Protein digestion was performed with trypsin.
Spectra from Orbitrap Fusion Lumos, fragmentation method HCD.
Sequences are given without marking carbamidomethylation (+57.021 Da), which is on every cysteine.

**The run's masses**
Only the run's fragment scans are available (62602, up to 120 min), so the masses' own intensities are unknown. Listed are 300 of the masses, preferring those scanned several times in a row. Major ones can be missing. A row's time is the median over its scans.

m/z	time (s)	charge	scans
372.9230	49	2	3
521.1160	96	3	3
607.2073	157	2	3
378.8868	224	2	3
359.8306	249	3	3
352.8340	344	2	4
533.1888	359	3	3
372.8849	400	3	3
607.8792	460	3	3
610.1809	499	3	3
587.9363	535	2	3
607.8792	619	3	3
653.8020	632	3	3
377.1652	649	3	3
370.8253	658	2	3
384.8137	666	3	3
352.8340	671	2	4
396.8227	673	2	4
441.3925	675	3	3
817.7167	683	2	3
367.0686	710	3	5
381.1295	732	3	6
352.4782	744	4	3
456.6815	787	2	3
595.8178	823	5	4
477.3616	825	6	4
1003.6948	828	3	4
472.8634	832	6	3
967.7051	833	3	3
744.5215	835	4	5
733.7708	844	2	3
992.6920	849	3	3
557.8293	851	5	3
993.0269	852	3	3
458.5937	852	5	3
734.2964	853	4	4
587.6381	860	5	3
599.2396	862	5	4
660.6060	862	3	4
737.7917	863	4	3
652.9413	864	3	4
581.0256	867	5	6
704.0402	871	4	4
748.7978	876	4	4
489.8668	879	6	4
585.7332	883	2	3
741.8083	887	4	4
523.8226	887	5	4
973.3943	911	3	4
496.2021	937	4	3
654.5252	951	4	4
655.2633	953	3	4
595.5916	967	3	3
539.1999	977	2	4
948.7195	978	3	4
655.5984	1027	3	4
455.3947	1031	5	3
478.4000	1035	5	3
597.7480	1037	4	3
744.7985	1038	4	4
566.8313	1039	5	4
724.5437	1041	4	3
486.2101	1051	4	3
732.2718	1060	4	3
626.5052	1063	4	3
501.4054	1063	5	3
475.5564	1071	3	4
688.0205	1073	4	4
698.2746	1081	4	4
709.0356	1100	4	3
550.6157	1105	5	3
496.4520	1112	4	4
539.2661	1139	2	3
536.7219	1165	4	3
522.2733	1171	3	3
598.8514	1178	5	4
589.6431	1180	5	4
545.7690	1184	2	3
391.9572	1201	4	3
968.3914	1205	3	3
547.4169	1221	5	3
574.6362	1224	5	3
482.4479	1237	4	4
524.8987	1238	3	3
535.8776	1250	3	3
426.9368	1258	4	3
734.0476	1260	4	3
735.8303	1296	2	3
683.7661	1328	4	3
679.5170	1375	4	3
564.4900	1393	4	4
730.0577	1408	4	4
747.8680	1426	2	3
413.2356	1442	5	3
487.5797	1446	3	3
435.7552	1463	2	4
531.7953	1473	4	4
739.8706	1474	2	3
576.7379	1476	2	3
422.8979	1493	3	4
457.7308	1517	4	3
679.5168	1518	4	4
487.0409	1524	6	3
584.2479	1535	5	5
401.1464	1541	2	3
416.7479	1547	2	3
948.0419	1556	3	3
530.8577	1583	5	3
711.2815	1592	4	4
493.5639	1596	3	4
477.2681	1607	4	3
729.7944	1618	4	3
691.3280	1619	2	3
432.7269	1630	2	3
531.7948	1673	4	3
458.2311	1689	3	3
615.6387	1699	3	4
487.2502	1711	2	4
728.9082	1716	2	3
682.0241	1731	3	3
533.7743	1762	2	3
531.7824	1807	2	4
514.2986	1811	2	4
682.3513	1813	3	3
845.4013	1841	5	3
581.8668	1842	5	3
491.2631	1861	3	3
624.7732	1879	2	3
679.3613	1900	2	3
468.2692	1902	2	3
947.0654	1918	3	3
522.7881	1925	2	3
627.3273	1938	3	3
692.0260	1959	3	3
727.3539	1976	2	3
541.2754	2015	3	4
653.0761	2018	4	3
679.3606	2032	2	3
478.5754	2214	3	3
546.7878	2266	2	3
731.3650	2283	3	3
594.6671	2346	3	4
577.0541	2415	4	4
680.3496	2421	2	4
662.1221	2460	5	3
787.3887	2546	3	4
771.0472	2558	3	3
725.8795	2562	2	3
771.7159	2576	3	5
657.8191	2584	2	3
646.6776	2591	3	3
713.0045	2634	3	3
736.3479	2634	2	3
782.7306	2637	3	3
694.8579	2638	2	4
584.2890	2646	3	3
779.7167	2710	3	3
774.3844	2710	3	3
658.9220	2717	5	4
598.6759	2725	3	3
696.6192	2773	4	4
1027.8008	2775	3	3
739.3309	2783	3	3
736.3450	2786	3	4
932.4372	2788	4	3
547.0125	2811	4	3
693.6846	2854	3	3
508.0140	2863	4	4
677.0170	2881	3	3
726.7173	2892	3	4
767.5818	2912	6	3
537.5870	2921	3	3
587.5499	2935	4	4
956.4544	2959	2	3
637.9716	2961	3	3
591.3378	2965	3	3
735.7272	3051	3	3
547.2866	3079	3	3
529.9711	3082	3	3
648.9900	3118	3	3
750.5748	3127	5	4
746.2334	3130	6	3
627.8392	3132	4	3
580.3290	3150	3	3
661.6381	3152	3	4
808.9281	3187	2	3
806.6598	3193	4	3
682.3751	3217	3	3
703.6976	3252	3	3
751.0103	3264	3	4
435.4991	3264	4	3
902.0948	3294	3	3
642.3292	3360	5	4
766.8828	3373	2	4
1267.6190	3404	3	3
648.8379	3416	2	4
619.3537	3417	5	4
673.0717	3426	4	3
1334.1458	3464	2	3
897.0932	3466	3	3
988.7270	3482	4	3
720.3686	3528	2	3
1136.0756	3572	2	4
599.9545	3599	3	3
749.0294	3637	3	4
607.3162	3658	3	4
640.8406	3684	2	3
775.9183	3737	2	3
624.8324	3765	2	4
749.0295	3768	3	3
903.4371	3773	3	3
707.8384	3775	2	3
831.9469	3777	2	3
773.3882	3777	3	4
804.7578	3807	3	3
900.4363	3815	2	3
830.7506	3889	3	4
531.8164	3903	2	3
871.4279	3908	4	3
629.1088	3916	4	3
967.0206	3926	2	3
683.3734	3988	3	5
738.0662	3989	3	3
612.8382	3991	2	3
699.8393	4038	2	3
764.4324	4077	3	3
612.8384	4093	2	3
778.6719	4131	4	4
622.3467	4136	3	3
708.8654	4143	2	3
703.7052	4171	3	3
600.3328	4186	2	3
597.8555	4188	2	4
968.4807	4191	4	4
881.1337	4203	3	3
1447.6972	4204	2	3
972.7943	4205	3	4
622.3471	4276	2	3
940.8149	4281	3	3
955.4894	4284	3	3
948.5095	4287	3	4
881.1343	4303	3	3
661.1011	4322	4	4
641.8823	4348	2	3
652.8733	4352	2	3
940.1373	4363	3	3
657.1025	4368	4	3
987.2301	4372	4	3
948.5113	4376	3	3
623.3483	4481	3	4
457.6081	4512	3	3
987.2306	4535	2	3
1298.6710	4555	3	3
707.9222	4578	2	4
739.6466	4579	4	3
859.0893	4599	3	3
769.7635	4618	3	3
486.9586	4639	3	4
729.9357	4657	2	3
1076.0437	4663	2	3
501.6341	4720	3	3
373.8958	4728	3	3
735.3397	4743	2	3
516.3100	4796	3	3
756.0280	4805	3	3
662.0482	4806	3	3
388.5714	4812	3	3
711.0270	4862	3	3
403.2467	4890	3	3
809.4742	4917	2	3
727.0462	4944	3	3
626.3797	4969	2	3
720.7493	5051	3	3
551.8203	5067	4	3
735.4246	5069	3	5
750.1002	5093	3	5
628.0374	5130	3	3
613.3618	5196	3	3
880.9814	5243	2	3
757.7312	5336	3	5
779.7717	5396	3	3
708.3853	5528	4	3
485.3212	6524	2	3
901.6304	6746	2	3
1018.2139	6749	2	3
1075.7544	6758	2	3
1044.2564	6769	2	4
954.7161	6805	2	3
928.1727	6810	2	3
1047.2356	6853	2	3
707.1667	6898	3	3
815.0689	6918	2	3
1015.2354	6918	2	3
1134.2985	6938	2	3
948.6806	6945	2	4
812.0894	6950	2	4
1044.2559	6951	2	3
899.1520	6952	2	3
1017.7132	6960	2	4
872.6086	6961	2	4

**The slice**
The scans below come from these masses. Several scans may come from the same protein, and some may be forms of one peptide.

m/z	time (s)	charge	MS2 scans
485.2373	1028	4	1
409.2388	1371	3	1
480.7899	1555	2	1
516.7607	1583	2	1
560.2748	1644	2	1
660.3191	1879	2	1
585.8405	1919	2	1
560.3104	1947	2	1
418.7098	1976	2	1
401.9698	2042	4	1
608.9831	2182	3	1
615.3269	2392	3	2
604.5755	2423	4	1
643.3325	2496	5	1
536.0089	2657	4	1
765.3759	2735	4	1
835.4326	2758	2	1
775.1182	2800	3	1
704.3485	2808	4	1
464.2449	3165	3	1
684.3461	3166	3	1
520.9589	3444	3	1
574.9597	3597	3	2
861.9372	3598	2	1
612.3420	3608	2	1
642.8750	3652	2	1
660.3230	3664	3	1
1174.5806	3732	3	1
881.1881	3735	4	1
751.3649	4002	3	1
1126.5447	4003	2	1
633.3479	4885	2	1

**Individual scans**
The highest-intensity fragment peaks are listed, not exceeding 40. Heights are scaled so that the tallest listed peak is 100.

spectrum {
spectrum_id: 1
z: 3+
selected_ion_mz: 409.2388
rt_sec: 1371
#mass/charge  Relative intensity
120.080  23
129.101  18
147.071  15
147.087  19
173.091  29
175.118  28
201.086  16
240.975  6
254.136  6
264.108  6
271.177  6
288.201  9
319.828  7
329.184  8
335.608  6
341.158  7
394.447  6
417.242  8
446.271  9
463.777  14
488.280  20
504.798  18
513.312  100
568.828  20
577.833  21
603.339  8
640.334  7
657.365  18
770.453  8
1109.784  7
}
Proposed sequence: AEVRLPNGTIR
Confidence: 99%
Next best: nothing close
Fragment ions: 173.09 a2, 175.12 y1, 201.09 b2, 271.18 y2-NH3, 288.20 y2, 329.18 y6²⁺, 446.27 y4, 463.78 y8²⁺, 504.80 y9-NH3²⁺, 513.31 y9²⁺, 568.83 y10-H2O²⁺, 577.83 y10²⁺, 640.33 y6-NH3, 657.37 y6, 770.45 y7

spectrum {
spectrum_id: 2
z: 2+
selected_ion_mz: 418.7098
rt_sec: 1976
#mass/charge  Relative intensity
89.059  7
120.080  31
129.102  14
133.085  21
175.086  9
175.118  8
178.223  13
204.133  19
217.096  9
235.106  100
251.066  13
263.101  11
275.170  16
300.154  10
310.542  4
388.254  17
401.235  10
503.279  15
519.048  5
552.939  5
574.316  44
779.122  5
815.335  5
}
Proposed sequence: DFADLQK
Confidence: 98%
Next best: nothing close
Fragment ions: 120.08 imm F, 129.10 y1-H2O, 235.11 a2, 263.10 b2, 275.17 y2, 300.15 ADL internal, 388.25 y3, 503.28 y4, 574.32 y5

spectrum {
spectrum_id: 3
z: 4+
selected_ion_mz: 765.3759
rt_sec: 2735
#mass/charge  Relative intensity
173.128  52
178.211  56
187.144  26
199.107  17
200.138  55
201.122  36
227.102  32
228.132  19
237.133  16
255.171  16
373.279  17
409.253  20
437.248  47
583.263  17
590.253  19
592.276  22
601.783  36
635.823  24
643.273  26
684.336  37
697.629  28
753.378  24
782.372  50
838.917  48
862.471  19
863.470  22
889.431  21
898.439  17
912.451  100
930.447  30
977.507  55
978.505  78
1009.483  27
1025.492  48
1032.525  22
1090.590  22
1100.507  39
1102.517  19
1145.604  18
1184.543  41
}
Proposed sequence: NIAMHVAASNPEFLDSSEISAEAIEREK
Confidence: 90%
Next best: nothing close
Fragment ions: 200.14 a2, 228.13 b2, 782.37 y14²⁺, 838.92 y15²⁺, 912.45 y16²⁺, 1009.48 b10, 1025.49 y18²⁺, 1032.53 y9, 1145.60 y10, 1184.54 b23-NH3²⁺

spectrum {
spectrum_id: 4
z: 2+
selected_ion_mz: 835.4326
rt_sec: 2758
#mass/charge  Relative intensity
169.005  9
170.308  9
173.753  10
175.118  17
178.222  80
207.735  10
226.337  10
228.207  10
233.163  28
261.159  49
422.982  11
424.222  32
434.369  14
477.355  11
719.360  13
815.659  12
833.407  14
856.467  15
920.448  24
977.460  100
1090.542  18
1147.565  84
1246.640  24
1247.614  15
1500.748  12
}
Proposed sequence: FLYVGIGSNSNITER
Confidence: 99%
Next best: nothing close
Fragment ions: 175.12 y1, 233.16 a2, 261.16 b2, 424.22 b3, 719.36 y6, 833.41 y7, 977.46 y9, 1090.54 y10, 1147.57 y11, 1246.64 y12

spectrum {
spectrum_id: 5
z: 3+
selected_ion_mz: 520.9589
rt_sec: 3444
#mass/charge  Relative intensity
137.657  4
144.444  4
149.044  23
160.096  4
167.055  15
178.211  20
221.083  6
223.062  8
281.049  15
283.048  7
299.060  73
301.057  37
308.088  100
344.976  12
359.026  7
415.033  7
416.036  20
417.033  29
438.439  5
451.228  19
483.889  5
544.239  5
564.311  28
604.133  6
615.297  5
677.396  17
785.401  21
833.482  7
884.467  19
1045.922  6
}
Proposed sequence: KLEDELGVLIFER
Confidence: 99%
Next best: nothing close
Fragment ions: 451.23 y3, 564.31 y4, 615.30 b5, 677.40 y5, 785.40 b7, 833.48 y7, 884.47 b8

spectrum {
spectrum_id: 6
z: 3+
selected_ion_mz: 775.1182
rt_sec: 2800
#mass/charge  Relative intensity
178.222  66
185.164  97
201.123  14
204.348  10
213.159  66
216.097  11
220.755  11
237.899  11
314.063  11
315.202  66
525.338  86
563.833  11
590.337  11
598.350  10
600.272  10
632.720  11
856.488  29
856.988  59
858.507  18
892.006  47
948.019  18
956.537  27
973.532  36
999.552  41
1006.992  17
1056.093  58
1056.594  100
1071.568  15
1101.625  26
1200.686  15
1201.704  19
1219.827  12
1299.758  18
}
Proposed sequence: LVLSQAGQQVVVKDGYIPLPAK
Confidence: 99%
Next best: nothing close
Fragment ions: 185.16 a2, 201.12 y2-NH3, 213.16 b2, 216.10 SQ internal, 315.20 y3, 525.34 y5, 856.49 y16²⁺, 856.99 y16²⁺+i, 858.51 y8, 892.01 y17²⁺, 973.53 y9, 999.55 y19²⁺, 1056.09 y20²⁺, 1056.59 y20²⁺+i, 1101.63 y10, 1200.69 y11, 1299.76 y12

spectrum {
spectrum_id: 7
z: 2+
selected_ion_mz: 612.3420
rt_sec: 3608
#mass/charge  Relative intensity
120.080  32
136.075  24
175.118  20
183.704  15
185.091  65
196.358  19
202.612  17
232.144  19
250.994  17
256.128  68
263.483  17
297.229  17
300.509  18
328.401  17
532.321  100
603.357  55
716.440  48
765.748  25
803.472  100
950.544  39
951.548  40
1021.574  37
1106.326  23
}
Proposed sequence: TTAFSLAPLFR
Confidence: 99%
Next best: nothing close
Fragment ions: 120.08 imm F, 175.12 y1, 185.09 b2-H2O, 256.13 b3-H2O, 532.32 y4, 603.36 y5, 716.44 y6, 803.47 y7, 950.54 y8, 951.55 y8+i, 1021.57 y9

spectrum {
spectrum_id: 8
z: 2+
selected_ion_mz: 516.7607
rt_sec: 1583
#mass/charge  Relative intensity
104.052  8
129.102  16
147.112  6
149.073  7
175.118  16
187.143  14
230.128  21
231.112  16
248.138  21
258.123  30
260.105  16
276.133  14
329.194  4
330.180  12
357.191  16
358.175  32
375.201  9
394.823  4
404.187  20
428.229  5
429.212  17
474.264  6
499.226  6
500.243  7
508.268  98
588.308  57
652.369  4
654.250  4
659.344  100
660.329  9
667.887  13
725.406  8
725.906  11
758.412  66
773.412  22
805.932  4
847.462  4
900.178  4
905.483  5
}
Proposed sequence: MQIADEGIR
Confidence: 70%
Next best: other, 30%
Fragment ions: 104.05 imm M, 175.12 y1, 260.11 b2, 474.26 y4, 660.33 y6, 773.41 y7
Likely interfering peptide: QFVAAINDR (2+, m/z 517.27): 276.13 b2, 375.20 b3, 404.19 y3, 588.31 y5, 659.34 y6, 758.41 y7, 905.48 y8

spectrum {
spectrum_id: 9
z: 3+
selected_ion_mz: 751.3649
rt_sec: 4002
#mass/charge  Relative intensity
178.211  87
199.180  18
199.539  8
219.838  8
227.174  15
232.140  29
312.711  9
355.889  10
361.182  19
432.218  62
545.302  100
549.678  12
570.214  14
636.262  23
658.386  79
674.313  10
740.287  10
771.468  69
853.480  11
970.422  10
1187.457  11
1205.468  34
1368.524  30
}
Proposed sequence: TGAGSFDPQNDDYLILLAEGR
Confidence: 90%
Next best: nothing close
Fragment ions: 199.18 LI-CO internal, 227.17 LI internal, 232.14 y2, 361.18 y3, 432.22 y4, 545.30 y5, 570.21 PQNDD internal, 636.26 b7, 658.39 y6, 771.47 y7, 1187.46 b12-H2O, 1205.47 b12, 1368.52 b13

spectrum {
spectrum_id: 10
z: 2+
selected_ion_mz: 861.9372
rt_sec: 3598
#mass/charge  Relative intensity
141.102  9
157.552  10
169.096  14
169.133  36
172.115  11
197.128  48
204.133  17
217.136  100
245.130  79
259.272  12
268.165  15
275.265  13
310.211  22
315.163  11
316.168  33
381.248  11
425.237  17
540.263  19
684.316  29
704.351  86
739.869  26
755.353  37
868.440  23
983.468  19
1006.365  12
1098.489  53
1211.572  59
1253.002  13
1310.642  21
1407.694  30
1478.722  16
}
Proposed sequence: MIAPVLDDIASTYEGK
Confidence: 99%
Next best: nothing close
Fragment ions: 141.10 AP-CO internal, 169.10 AP internal, 169.13 PV-CO internal, 197.13 PV internal, 204.13 y2, 217.14 a2, 245.13 b2, 268.17 APV internal, 310.21 PVL internal, 315.16 y3-H2O, 316.17 b3, 381.25 IAPV internal, 425.24 PVLD internal, 540.26 PVLDD internal, 684.32 y6, 704.35 y13²⁺, 739.87 y14²⁺, 755.35 y7, 868.44 y8, 983.47 y9, 1098.49 y10, 1211.57 y11, 1310.64 y12, 1407.69 y13, 1478.72 y14

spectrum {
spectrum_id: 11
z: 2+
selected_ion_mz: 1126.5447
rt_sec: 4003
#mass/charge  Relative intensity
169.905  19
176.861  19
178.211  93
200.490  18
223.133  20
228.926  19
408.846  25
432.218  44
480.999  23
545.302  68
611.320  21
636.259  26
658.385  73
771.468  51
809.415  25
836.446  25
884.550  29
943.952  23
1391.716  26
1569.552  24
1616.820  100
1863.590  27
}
Same neutral mass as scan 9, in a different charge state and at about the same time. Recurring here: that scan's b7, y4, y5, y6 and y7.
Proposed sequence: TGAGSFDPQNDDYLILLAEGR
Confidence: 90%
Next best: nothing close
Fragment ions: 432.22 y4, 545.30 y5, 636.26 b7, 658.39 y6, 771.47 y7, 884.55 y8, 1391.72 y12, 1616.82 y14

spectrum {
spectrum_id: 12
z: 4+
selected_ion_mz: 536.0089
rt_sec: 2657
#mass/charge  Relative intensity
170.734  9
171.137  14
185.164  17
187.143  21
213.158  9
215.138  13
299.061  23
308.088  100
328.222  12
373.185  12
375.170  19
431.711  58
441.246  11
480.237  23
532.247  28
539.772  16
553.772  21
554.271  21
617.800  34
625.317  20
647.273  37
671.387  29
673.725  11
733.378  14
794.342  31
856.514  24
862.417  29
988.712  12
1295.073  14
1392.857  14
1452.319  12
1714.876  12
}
Proposed sequence: RQDHPN[+0.9840]IPFQLFDNGGER
Confidence: 55%
Next best: RQ[+0.9840]DHPNIPFQLFDNGGER, 30%
Fragment ions (top candidate): 373.19 PFQ internal, 375.17 b6²⁺, 431.71 b7²⁺, 480.24 b8²⁺, 532.25 y5, 553.77 b9²⁺, 554.27 b9²⁺+i, 617.80 b10²⁺, 647.27 y6, 794.34 y7, 862.42 b7

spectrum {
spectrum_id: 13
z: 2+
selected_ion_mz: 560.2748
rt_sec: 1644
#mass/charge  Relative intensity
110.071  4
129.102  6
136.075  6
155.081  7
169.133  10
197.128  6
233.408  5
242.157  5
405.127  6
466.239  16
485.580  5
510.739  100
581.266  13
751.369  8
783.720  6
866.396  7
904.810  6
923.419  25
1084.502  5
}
Proposed sequence: VPGDGIDGYAR
Confidence: 99%
Next best: nothing close
Fragment ions: 136.08 imm Y, 155.08 PG internal, 169.13 a2, 197.13 b2, 466.24 y4, 510.74 y10²⁺, 581.27 y5, 751.37 y7, 866.40 y8, 923.42 y9

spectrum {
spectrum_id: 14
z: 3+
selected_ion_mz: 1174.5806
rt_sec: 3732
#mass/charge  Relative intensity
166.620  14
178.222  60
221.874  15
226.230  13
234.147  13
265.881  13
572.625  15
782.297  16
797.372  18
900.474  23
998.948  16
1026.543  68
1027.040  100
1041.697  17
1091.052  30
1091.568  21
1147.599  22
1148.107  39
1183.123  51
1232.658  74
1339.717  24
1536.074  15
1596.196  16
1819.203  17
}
Proposed sequence: EQWDDGNNVVAIEPGVVIGYDRNTYTNTLLR
Confidence: 60%
Next best: other, 40%
Fragment ions: 1026.54 y18²⁺, 1027.04 y18²⁺+i, 1147.60 y20²⁺, 1148.11 y20²⁺+i, 1183.12 y21²⁺, 1232.66 y22²⁺

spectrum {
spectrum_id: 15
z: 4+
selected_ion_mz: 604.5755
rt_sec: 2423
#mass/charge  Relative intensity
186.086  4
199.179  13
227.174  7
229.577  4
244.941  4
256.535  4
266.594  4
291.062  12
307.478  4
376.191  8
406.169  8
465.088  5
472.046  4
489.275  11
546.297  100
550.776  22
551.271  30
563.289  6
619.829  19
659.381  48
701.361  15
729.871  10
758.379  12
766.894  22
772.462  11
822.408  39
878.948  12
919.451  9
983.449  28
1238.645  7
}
Proposed sequence: KLFVEHGQEIYNGQIIGLNSR
Confidence: 90%
Next best: nothing close
Fragment ions: 186.09 GQ internal, 199.18 II-CO internal, 227.17 II internal, 376.19 y3, 489.28 y4, 546.30 y5, 659.38 y6, 729.87 b12²⁺, 758.38 b13²⁺, 772.46 y7, 822.41 b14²⁺, 878.95 b15²⁺

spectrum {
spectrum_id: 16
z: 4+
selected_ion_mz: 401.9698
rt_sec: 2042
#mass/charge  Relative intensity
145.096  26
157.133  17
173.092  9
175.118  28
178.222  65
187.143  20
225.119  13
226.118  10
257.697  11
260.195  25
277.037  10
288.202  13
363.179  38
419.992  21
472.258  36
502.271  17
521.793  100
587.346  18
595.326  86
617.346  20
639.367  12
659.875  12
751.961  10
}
Proposed sequence: TADKFVVRLPDGMR
Confidence: 90%
Next best: nothing close
Fragment ions: 145.10 a2, 173.09 b2, 175.12 y1, 363.18 y3, 472.26 y8²⁺, 521.79 y9²⁺, 595.33 y10²⁺

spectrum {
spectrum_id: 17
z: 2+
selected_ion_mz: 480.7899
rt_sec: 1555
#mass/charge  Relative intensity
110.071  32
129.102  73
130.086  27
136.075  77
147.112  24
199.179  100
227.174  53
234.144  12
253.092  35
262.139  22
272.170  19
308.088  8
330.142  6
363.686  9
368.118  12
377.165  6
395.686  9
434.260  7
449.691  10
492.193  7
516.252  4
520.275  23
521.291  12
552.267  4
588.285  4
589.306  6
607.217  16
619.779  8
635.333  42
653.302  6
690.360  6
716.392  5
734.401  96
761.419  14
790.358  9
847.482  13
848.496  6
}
Proposed sequence: LLVNSSLSK
Confidence: 99%
Next best: nothing close
Fragment ions: 129.10 y1-H2O, 130.09 y1-NH3, 147.11 y1, 199.18 a2, 227.17 b2, 234.14 y2, 434.26 y4, 521.29 y5, 635.33 y6, 716.39 y7-H2O, 734.40 y7, 847.48 y8

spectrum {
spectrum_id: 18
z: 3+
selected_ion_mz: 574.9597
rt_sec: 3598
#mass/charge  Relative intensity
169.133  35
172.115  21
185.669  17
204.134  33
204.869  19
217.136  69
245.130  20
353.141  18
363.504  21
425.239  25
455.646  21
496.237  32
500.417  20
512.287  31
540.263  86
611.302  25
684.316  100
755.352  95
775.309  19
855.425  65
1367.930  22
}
Same neutral mass as scan 10, in a different charge state and at about the same time. The peaks in common include scan 10's b2, y2, y6 and y7.
Proposed sequence: MIAPVLDDIASTYEGK
Confidence: 90%
Next best: nothing close
Fragment ions: 204.13 y2, 217.14 a2, 245.13 b2, 425.24 PVLD internal, 496.24 y4, 512.29 b5, 540.26 PVLDD internal, 684.32 y6, 755.35 y7, 855.43 b8

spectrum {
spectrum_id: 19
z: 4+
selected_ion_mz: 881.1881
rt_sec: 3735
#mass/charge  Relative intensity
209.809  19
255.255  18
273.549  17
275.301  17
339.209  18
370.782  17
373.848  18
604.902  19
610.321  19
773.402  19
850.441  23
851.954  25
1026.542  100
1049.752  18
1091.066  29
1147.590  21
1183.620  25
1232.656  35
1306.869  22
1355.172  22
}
Proposed sequence: EQWDDGNNVVAIEPGVVIGYDRNTYTNTLLR
Confidence: 60%
Next best: other, 40%
Fragment ions: 850.44 y14²⁺, 1026.54 y18²⁺, 1091.07 y19²⁺, 1147.59 y20²⁺, 1232.66 y22²⁺

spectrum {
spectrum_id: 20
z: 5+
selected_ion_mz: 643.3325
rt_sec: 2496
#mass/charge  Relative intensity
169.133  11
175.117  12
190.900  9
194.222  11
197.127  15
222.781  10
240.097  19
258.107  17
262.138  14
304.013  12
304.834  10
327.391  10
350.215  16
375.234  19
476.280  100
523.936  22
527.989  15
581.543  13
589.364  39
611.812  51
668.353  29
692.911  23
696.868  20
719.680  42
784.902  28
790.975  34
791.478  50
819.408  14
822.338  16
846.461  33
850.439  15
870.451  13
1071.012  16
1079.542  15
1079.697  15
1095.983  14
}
Proposed sequence: VIHVYTHDSIGLGEDGPTHQPIEQLTSLR
Confidence: 90%
Next best: nothing close
Fragment ions: 175.12 y1, 240.10 EQ-H2O internal, 258.11 EQ internal, 350.22 b3, 375.23 y3, 476.28 y4, 589.36 y5, 611.81 b11²⁺, 668.35 b12²⁺, 696.87 b13²⁺, 719.68 b20³⁺, 846.46 y7

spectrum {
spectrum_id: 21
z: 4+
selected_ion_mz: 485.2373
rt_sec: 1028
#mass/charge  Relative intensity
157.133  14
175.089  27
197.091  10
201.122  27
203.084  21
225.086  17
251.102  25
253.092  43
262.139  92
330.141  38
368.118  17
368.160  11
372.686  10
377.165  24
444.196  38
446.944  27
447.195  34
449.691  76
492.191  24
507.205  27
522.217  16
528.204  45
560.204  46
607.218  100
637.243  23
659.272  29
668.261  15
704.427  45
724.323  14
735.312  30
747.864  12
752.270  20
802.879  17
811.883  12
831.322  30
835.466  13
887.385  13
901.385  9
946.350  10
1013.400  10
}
Proposed sequence: MALEGKDDNEMGTTAVKK
Confidence: 60%
Next best: other, 40%
Fragment ions: 175.09 a2, 203.08 b2, 704.43 y7, 802.88 y15-H2O²⁺, 811.88 y15²⁺, 835.47 y8

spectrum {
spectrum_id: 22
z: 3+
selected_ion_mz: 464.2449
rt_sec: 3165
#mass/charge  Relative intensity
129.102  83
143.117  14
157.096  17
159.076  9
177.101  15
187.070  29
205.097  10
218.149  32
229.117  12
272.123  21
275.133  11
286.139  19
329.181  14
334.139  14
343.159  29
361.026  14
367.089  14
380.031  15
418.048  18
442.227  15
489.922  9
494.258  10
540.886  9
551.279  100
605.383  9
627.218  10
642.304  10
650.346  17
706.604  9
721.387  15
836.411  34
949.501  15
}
Proposed sequence: GVDAVIDAVGFEAK
Confidence: 99%
Next best: nothing close
Fragment ions: 129.10 a2, 157.10 b2, 159.08 DA-CO internal, 177.10 GF-CO internal, 187.07 DA internal, 205.10 GF internal, 218.15 y2, 229.12 ID internal, 272.12 b3, 286.14 VDA internal, 329.18 y3-H2O, 334.14 GFE internal, 343.16 b4, 442.23 b5, 494.26 y4, 551.28 y5, 650.35 y6, 721.39 y7, 836.41 y8, 949.50 y9

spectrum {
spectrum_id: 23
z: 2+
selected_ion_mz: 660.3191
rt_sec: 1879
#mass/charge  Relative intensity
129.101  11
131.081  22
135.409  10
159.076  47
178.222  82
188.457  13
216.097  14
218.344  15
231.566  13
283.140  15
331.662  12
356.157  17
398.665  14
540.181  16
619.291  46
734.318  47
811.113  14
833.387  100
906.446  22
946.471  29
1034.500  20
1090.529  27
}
Proposed sequence: SAAGSIVDNGSWR
Confidence: 99%
Next best: nothing close
Fragment ions: 131.08 a2, 159.08 b2, 216.10 AGS internal, 356.16 b5-H2O, 619.29 y5, 734.32 y6, 833.39 y7, 946.47 y8, 1090.53 y10

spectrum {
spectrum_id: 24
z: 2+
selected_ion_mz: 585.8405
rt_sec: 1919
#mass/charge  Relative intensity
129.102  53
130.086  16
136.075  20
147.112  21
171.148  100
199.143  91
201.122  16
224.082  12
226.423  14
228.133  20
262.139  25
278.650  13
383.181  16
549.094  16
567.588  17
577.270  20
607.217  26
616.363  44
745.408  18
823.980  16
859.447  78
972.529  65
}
Proposed sequence: VVINEGVELAK
Confidence: 99%
Next best: nothing close
Fragment ions: 129.10 y1-H2O, 130.09 y1-NH3, 147.11 y1, 171.15 a2, 199.14 b2, 201.12 y2-NH3, 228.13 IN internal, 616.36 y6, 745.41 y7, 859.45 y8, 972.53 y9

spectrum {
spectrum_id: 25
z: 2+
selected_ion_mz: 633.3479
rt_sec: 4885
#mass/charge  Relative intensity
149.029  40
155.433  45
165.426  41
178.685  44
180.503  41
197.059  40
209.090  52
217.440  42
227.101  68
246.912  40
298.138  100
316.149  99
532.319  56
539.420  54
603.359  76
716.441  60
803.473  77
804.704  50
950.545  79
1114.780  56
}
Against scan 7, the neutral mass is about 42.01 Da heavier. Recurring here: that scan's y4, y5, y6, y7 and y8.
Proposed sequence: [+42.0106]-TTAFSLAPLFR
Confidence: 99%
Next best: nothing close
Fragment ions: 227.10 b2-H2O, 298.14 b3-H2O, 316.15 b3, 532.32 y4, 603.36 y5, 716.44 y6, 803.47 y7, 950.55 y8

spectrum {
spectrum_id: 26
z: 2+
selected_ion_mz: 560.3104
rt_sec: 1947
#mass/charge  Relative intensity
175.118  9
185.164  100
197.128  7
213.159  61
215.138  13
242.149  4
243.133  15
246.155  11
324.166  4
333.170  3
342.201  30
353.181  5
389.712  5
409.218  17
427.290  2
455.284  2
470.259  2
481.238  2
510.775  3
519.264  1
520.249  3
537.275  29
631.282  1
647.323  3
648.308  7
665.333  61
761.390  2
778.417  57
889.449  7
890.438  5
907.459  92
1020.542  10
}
Proposed sequence: VLQAGEYLAR
Confidence: 70%
Next best: other, 30%
Fragment ions: 175.12 y1, 185.16 a2, 213.16 b2, 242.15 LQ internal, 246.16 y2, 510.78 y9²⁺, 889.45 y8-H2O, 890.44 y8-NH3, 907.46 y8, 1020.54 y9

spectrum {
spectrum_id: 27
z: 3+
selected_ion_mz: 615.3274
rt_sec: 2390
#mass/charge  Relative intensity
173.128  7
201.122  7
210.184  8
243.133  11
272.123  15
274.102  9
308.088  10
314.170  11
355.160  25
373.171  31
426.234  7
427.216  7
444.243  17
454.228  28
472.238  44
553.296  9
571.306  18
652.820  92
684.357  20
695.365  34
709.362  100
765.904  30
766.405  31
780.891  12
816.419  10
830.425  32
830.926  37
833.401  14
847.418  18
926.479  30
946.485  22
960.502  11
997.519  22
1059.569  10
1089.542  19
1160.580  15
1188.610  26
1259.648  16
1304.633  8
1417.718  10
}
Proposed sequence: LAQARLRLDSMSPEEK
Confidence: 40%
Next best: other, 60%
Fragment ions: 652.82 y11²⁺, 766.41 y13²⁺, 830.43 y14²⁺, 830.93 y14²⁺+i, 1304.63 y11

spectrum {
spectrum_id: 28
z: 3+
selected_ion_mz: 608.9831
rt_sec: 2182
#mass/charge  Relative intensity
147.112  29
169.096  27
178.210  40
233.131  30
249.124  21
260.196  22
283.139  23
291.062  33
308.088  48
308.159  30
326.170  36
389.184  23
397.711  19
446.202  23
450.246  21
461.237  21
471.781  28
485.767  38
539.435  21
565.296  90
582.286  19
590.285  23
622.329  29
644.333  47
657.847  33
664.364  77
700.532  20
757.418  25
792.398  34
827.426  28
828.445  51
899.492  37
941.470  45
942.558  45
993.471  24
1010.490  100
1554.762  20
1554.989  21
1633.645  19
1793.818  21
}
Proposed sequence: [-17.0265]-QITANAGDEPSVVADKVK
Confidence: 90%
Next best: nothing close
Fragment ions: 147.11 y1, 308.16 b3-H2O, 326.17 b3, 471.78 y9²⁺, 582.29 b6, 622.33 y12²⁺, 657.85 y13²⁺, 792.40 y16-NH3²⁺, 942.56 y9

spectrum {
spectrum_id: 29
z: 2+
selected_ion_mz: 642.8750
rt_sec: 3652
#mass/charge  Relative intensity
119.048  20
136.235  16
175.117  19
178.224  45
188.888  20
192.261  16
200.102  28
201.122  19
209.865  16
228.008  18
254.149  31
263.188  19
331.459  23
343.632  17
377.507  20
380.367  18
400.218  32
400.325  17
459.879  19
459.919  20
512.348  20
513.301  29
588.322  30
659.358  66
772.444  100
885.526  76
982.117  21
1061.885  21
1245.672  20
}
Proposed sequence: ISAQLLANWLR
Confidence: 99%
Next best: nothing close
Fragment ions: 175.12 y1, 200.10 AQ internal, 201.12 b2, 254.15 b3-H2O, 400.22 b4, 513.30 b5, 588.32 y4, 659.36 y5, 772.44 y6, 885.53 y7

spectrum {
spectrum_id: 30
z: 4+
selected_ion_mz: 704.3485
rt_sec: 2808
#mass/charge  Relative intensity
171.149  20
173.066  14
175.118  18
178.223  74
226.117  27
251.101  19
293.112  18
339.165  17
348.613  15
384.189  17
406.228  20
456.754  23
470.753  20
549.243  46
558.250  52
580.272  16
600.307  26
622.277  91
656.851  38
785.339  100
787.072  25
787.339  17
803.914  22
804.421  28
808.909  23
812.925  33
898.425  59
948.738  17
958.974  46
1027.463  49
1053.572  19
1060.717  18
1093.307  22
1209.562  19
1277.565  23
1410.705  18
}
Proposed sequence: ARKPADW[+15.9949]VITGTPQSYEIYGCMVR
Confidence: 35%
Next best: ARKP[+15.9949]ADWVITGTPQSYEIYGCMVR, 5%; other, 60%
Fragment ions (top candidate): 175.12 y1, 226.12 PQ internal, 251.10 SY internal, 293.11 YE internal, 470.75 b8²⁺, 622.28 y5, 656.85 b12²⁺, 785.34 y6, 803.91 b15-H2O²⁺, 804.42 b15-NH3²⁺, 812.93 b15²⁺, 898.43 y7, 958.97 b17²⁺, 1027.46 y8, 1053.57 b9, 1277.57 y10

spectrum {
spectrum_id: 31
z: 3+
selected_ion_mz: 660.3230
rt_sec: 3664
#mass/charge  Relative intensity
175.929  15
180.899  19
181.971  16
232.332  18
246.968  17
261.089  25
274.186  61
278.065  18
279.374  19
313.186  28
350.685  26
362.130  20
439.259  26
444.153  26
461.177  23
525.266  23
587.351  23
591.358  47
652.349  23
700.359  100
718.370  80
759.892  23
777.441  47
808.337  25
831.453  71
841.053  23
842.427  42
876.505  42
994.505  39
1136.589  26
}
Proposed sequence: GMNASPEGVAAYLSENAGKL
Confidence: 90%
Next best: nothing close
Fragment ions: 350.69 y7-H2O²⁺, 444.15 b5-NH3, 461.18 b5, 525.27 PEGVAA internal, 700.36 y7-H2O, 718.37 y7, 759.89 y15²⁺, 831.45 y8, 994.51 y9, 1136.59 y11
Likely interfering peptide: HGVALLWVMEAAPVDDVR (3+, m/z 660.01): 274.19 y2, 591.36 b6, 777.44 b7, 842.43 y8, 876.51 b8

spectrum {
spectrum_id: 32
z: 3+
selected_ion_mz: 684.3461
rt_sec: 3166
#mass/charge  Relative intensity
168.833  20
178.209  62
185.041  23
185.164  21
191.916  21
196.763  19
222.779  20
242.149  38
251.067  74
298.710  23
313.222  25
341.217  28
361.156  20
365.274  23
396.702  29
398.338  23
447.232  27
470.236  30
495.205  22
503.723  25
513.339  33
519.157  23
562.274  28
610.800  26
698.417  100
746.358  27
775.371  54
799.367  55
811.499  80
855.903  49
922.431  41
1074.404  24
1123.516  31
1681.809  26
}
Proposed sequence: AGLVIGTDHAAEAVM[+15.9949]GFFTK
Confidence: 60%
Next best: other, 40%
Fragment ions: 242.15 b3, 313.22 a4, 341.22 b4, 746.36 y6, 799.37 y15²⁺, 855.90 y16²⁺

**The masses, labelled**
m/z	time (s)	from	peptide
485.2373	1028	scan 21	MALEGKDDNEMGTTAVKK (uncertain)
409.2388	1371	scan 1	AEVRLPNGTIR
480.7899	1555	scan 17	LLVNSSLSK
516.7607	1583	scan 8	MQIADEGIR (uncertain)
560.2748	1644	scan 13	VPGDGIDGYAR
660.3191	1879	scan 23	SAAGSIVDNGSWR
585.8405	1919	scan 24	VVINEGVELAK
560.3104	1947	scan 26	VLQAGEYLAR (uncertain)
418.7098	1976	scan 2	DFADLQK
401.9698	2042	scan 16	TADKFVVRLPDGMR
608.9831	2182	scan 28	[-17.0265]-QITANAGDEPSVVADKVK
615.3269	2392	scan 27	LAQARLRLDSMSPEEK (only a guess)
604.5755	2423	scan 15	KLFVEHGQEIYNGQIIGLNSR
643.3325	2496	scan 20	VIHVYTHDSIGLGEDGPTHQPIEQLTSLR
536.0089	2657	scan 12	RQDHPN[+0.9840]IPFQLFDNGGER (site uncertain)
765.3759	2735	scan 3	NIAMHVAASNPEFLDSSEISAEAIEREK
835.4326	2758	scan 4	FLYVGIGSNSNITER
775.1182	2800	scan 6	LVLSQAGQQVVVKDGYIPLPAK
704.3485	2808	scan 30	ARKPADW[+15.9949]VITGTPQSYEIYGCMVR (only a guess)
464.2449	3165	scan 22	GVDAVIDAVGFEAK
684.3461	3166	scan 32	AGLVIGTDHAAEAVM[+15.9949]GFFTK (uncertain)
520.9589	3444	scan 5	KLEDELGVLIFER
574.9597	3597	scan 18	MIAPVLDDIASTYEGK
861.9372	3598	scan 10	MIAPVLDDIASTYEGK
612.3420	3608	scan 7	TTAFSLAPLFR
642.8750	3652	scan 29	ISAQLLANWLR
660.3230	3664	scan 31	GMNASPEGVAAYLSENAGKL
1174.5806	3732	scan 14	EQWDDGNNVVAIEPGVVIGYDRNTYTNTLLR (uncertain)
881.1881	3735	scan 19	EQWDDGNNVVAIEPGVVIGYDRNTYTNTLLR (uncertain)
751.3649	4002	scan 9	TGAGSFDPQNDDYLILLAEGR
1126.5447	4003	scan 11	TGAGSFDPQNDDYLILLAEGR
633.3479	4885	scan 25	[+42.0106]-TTAFSLAPLFR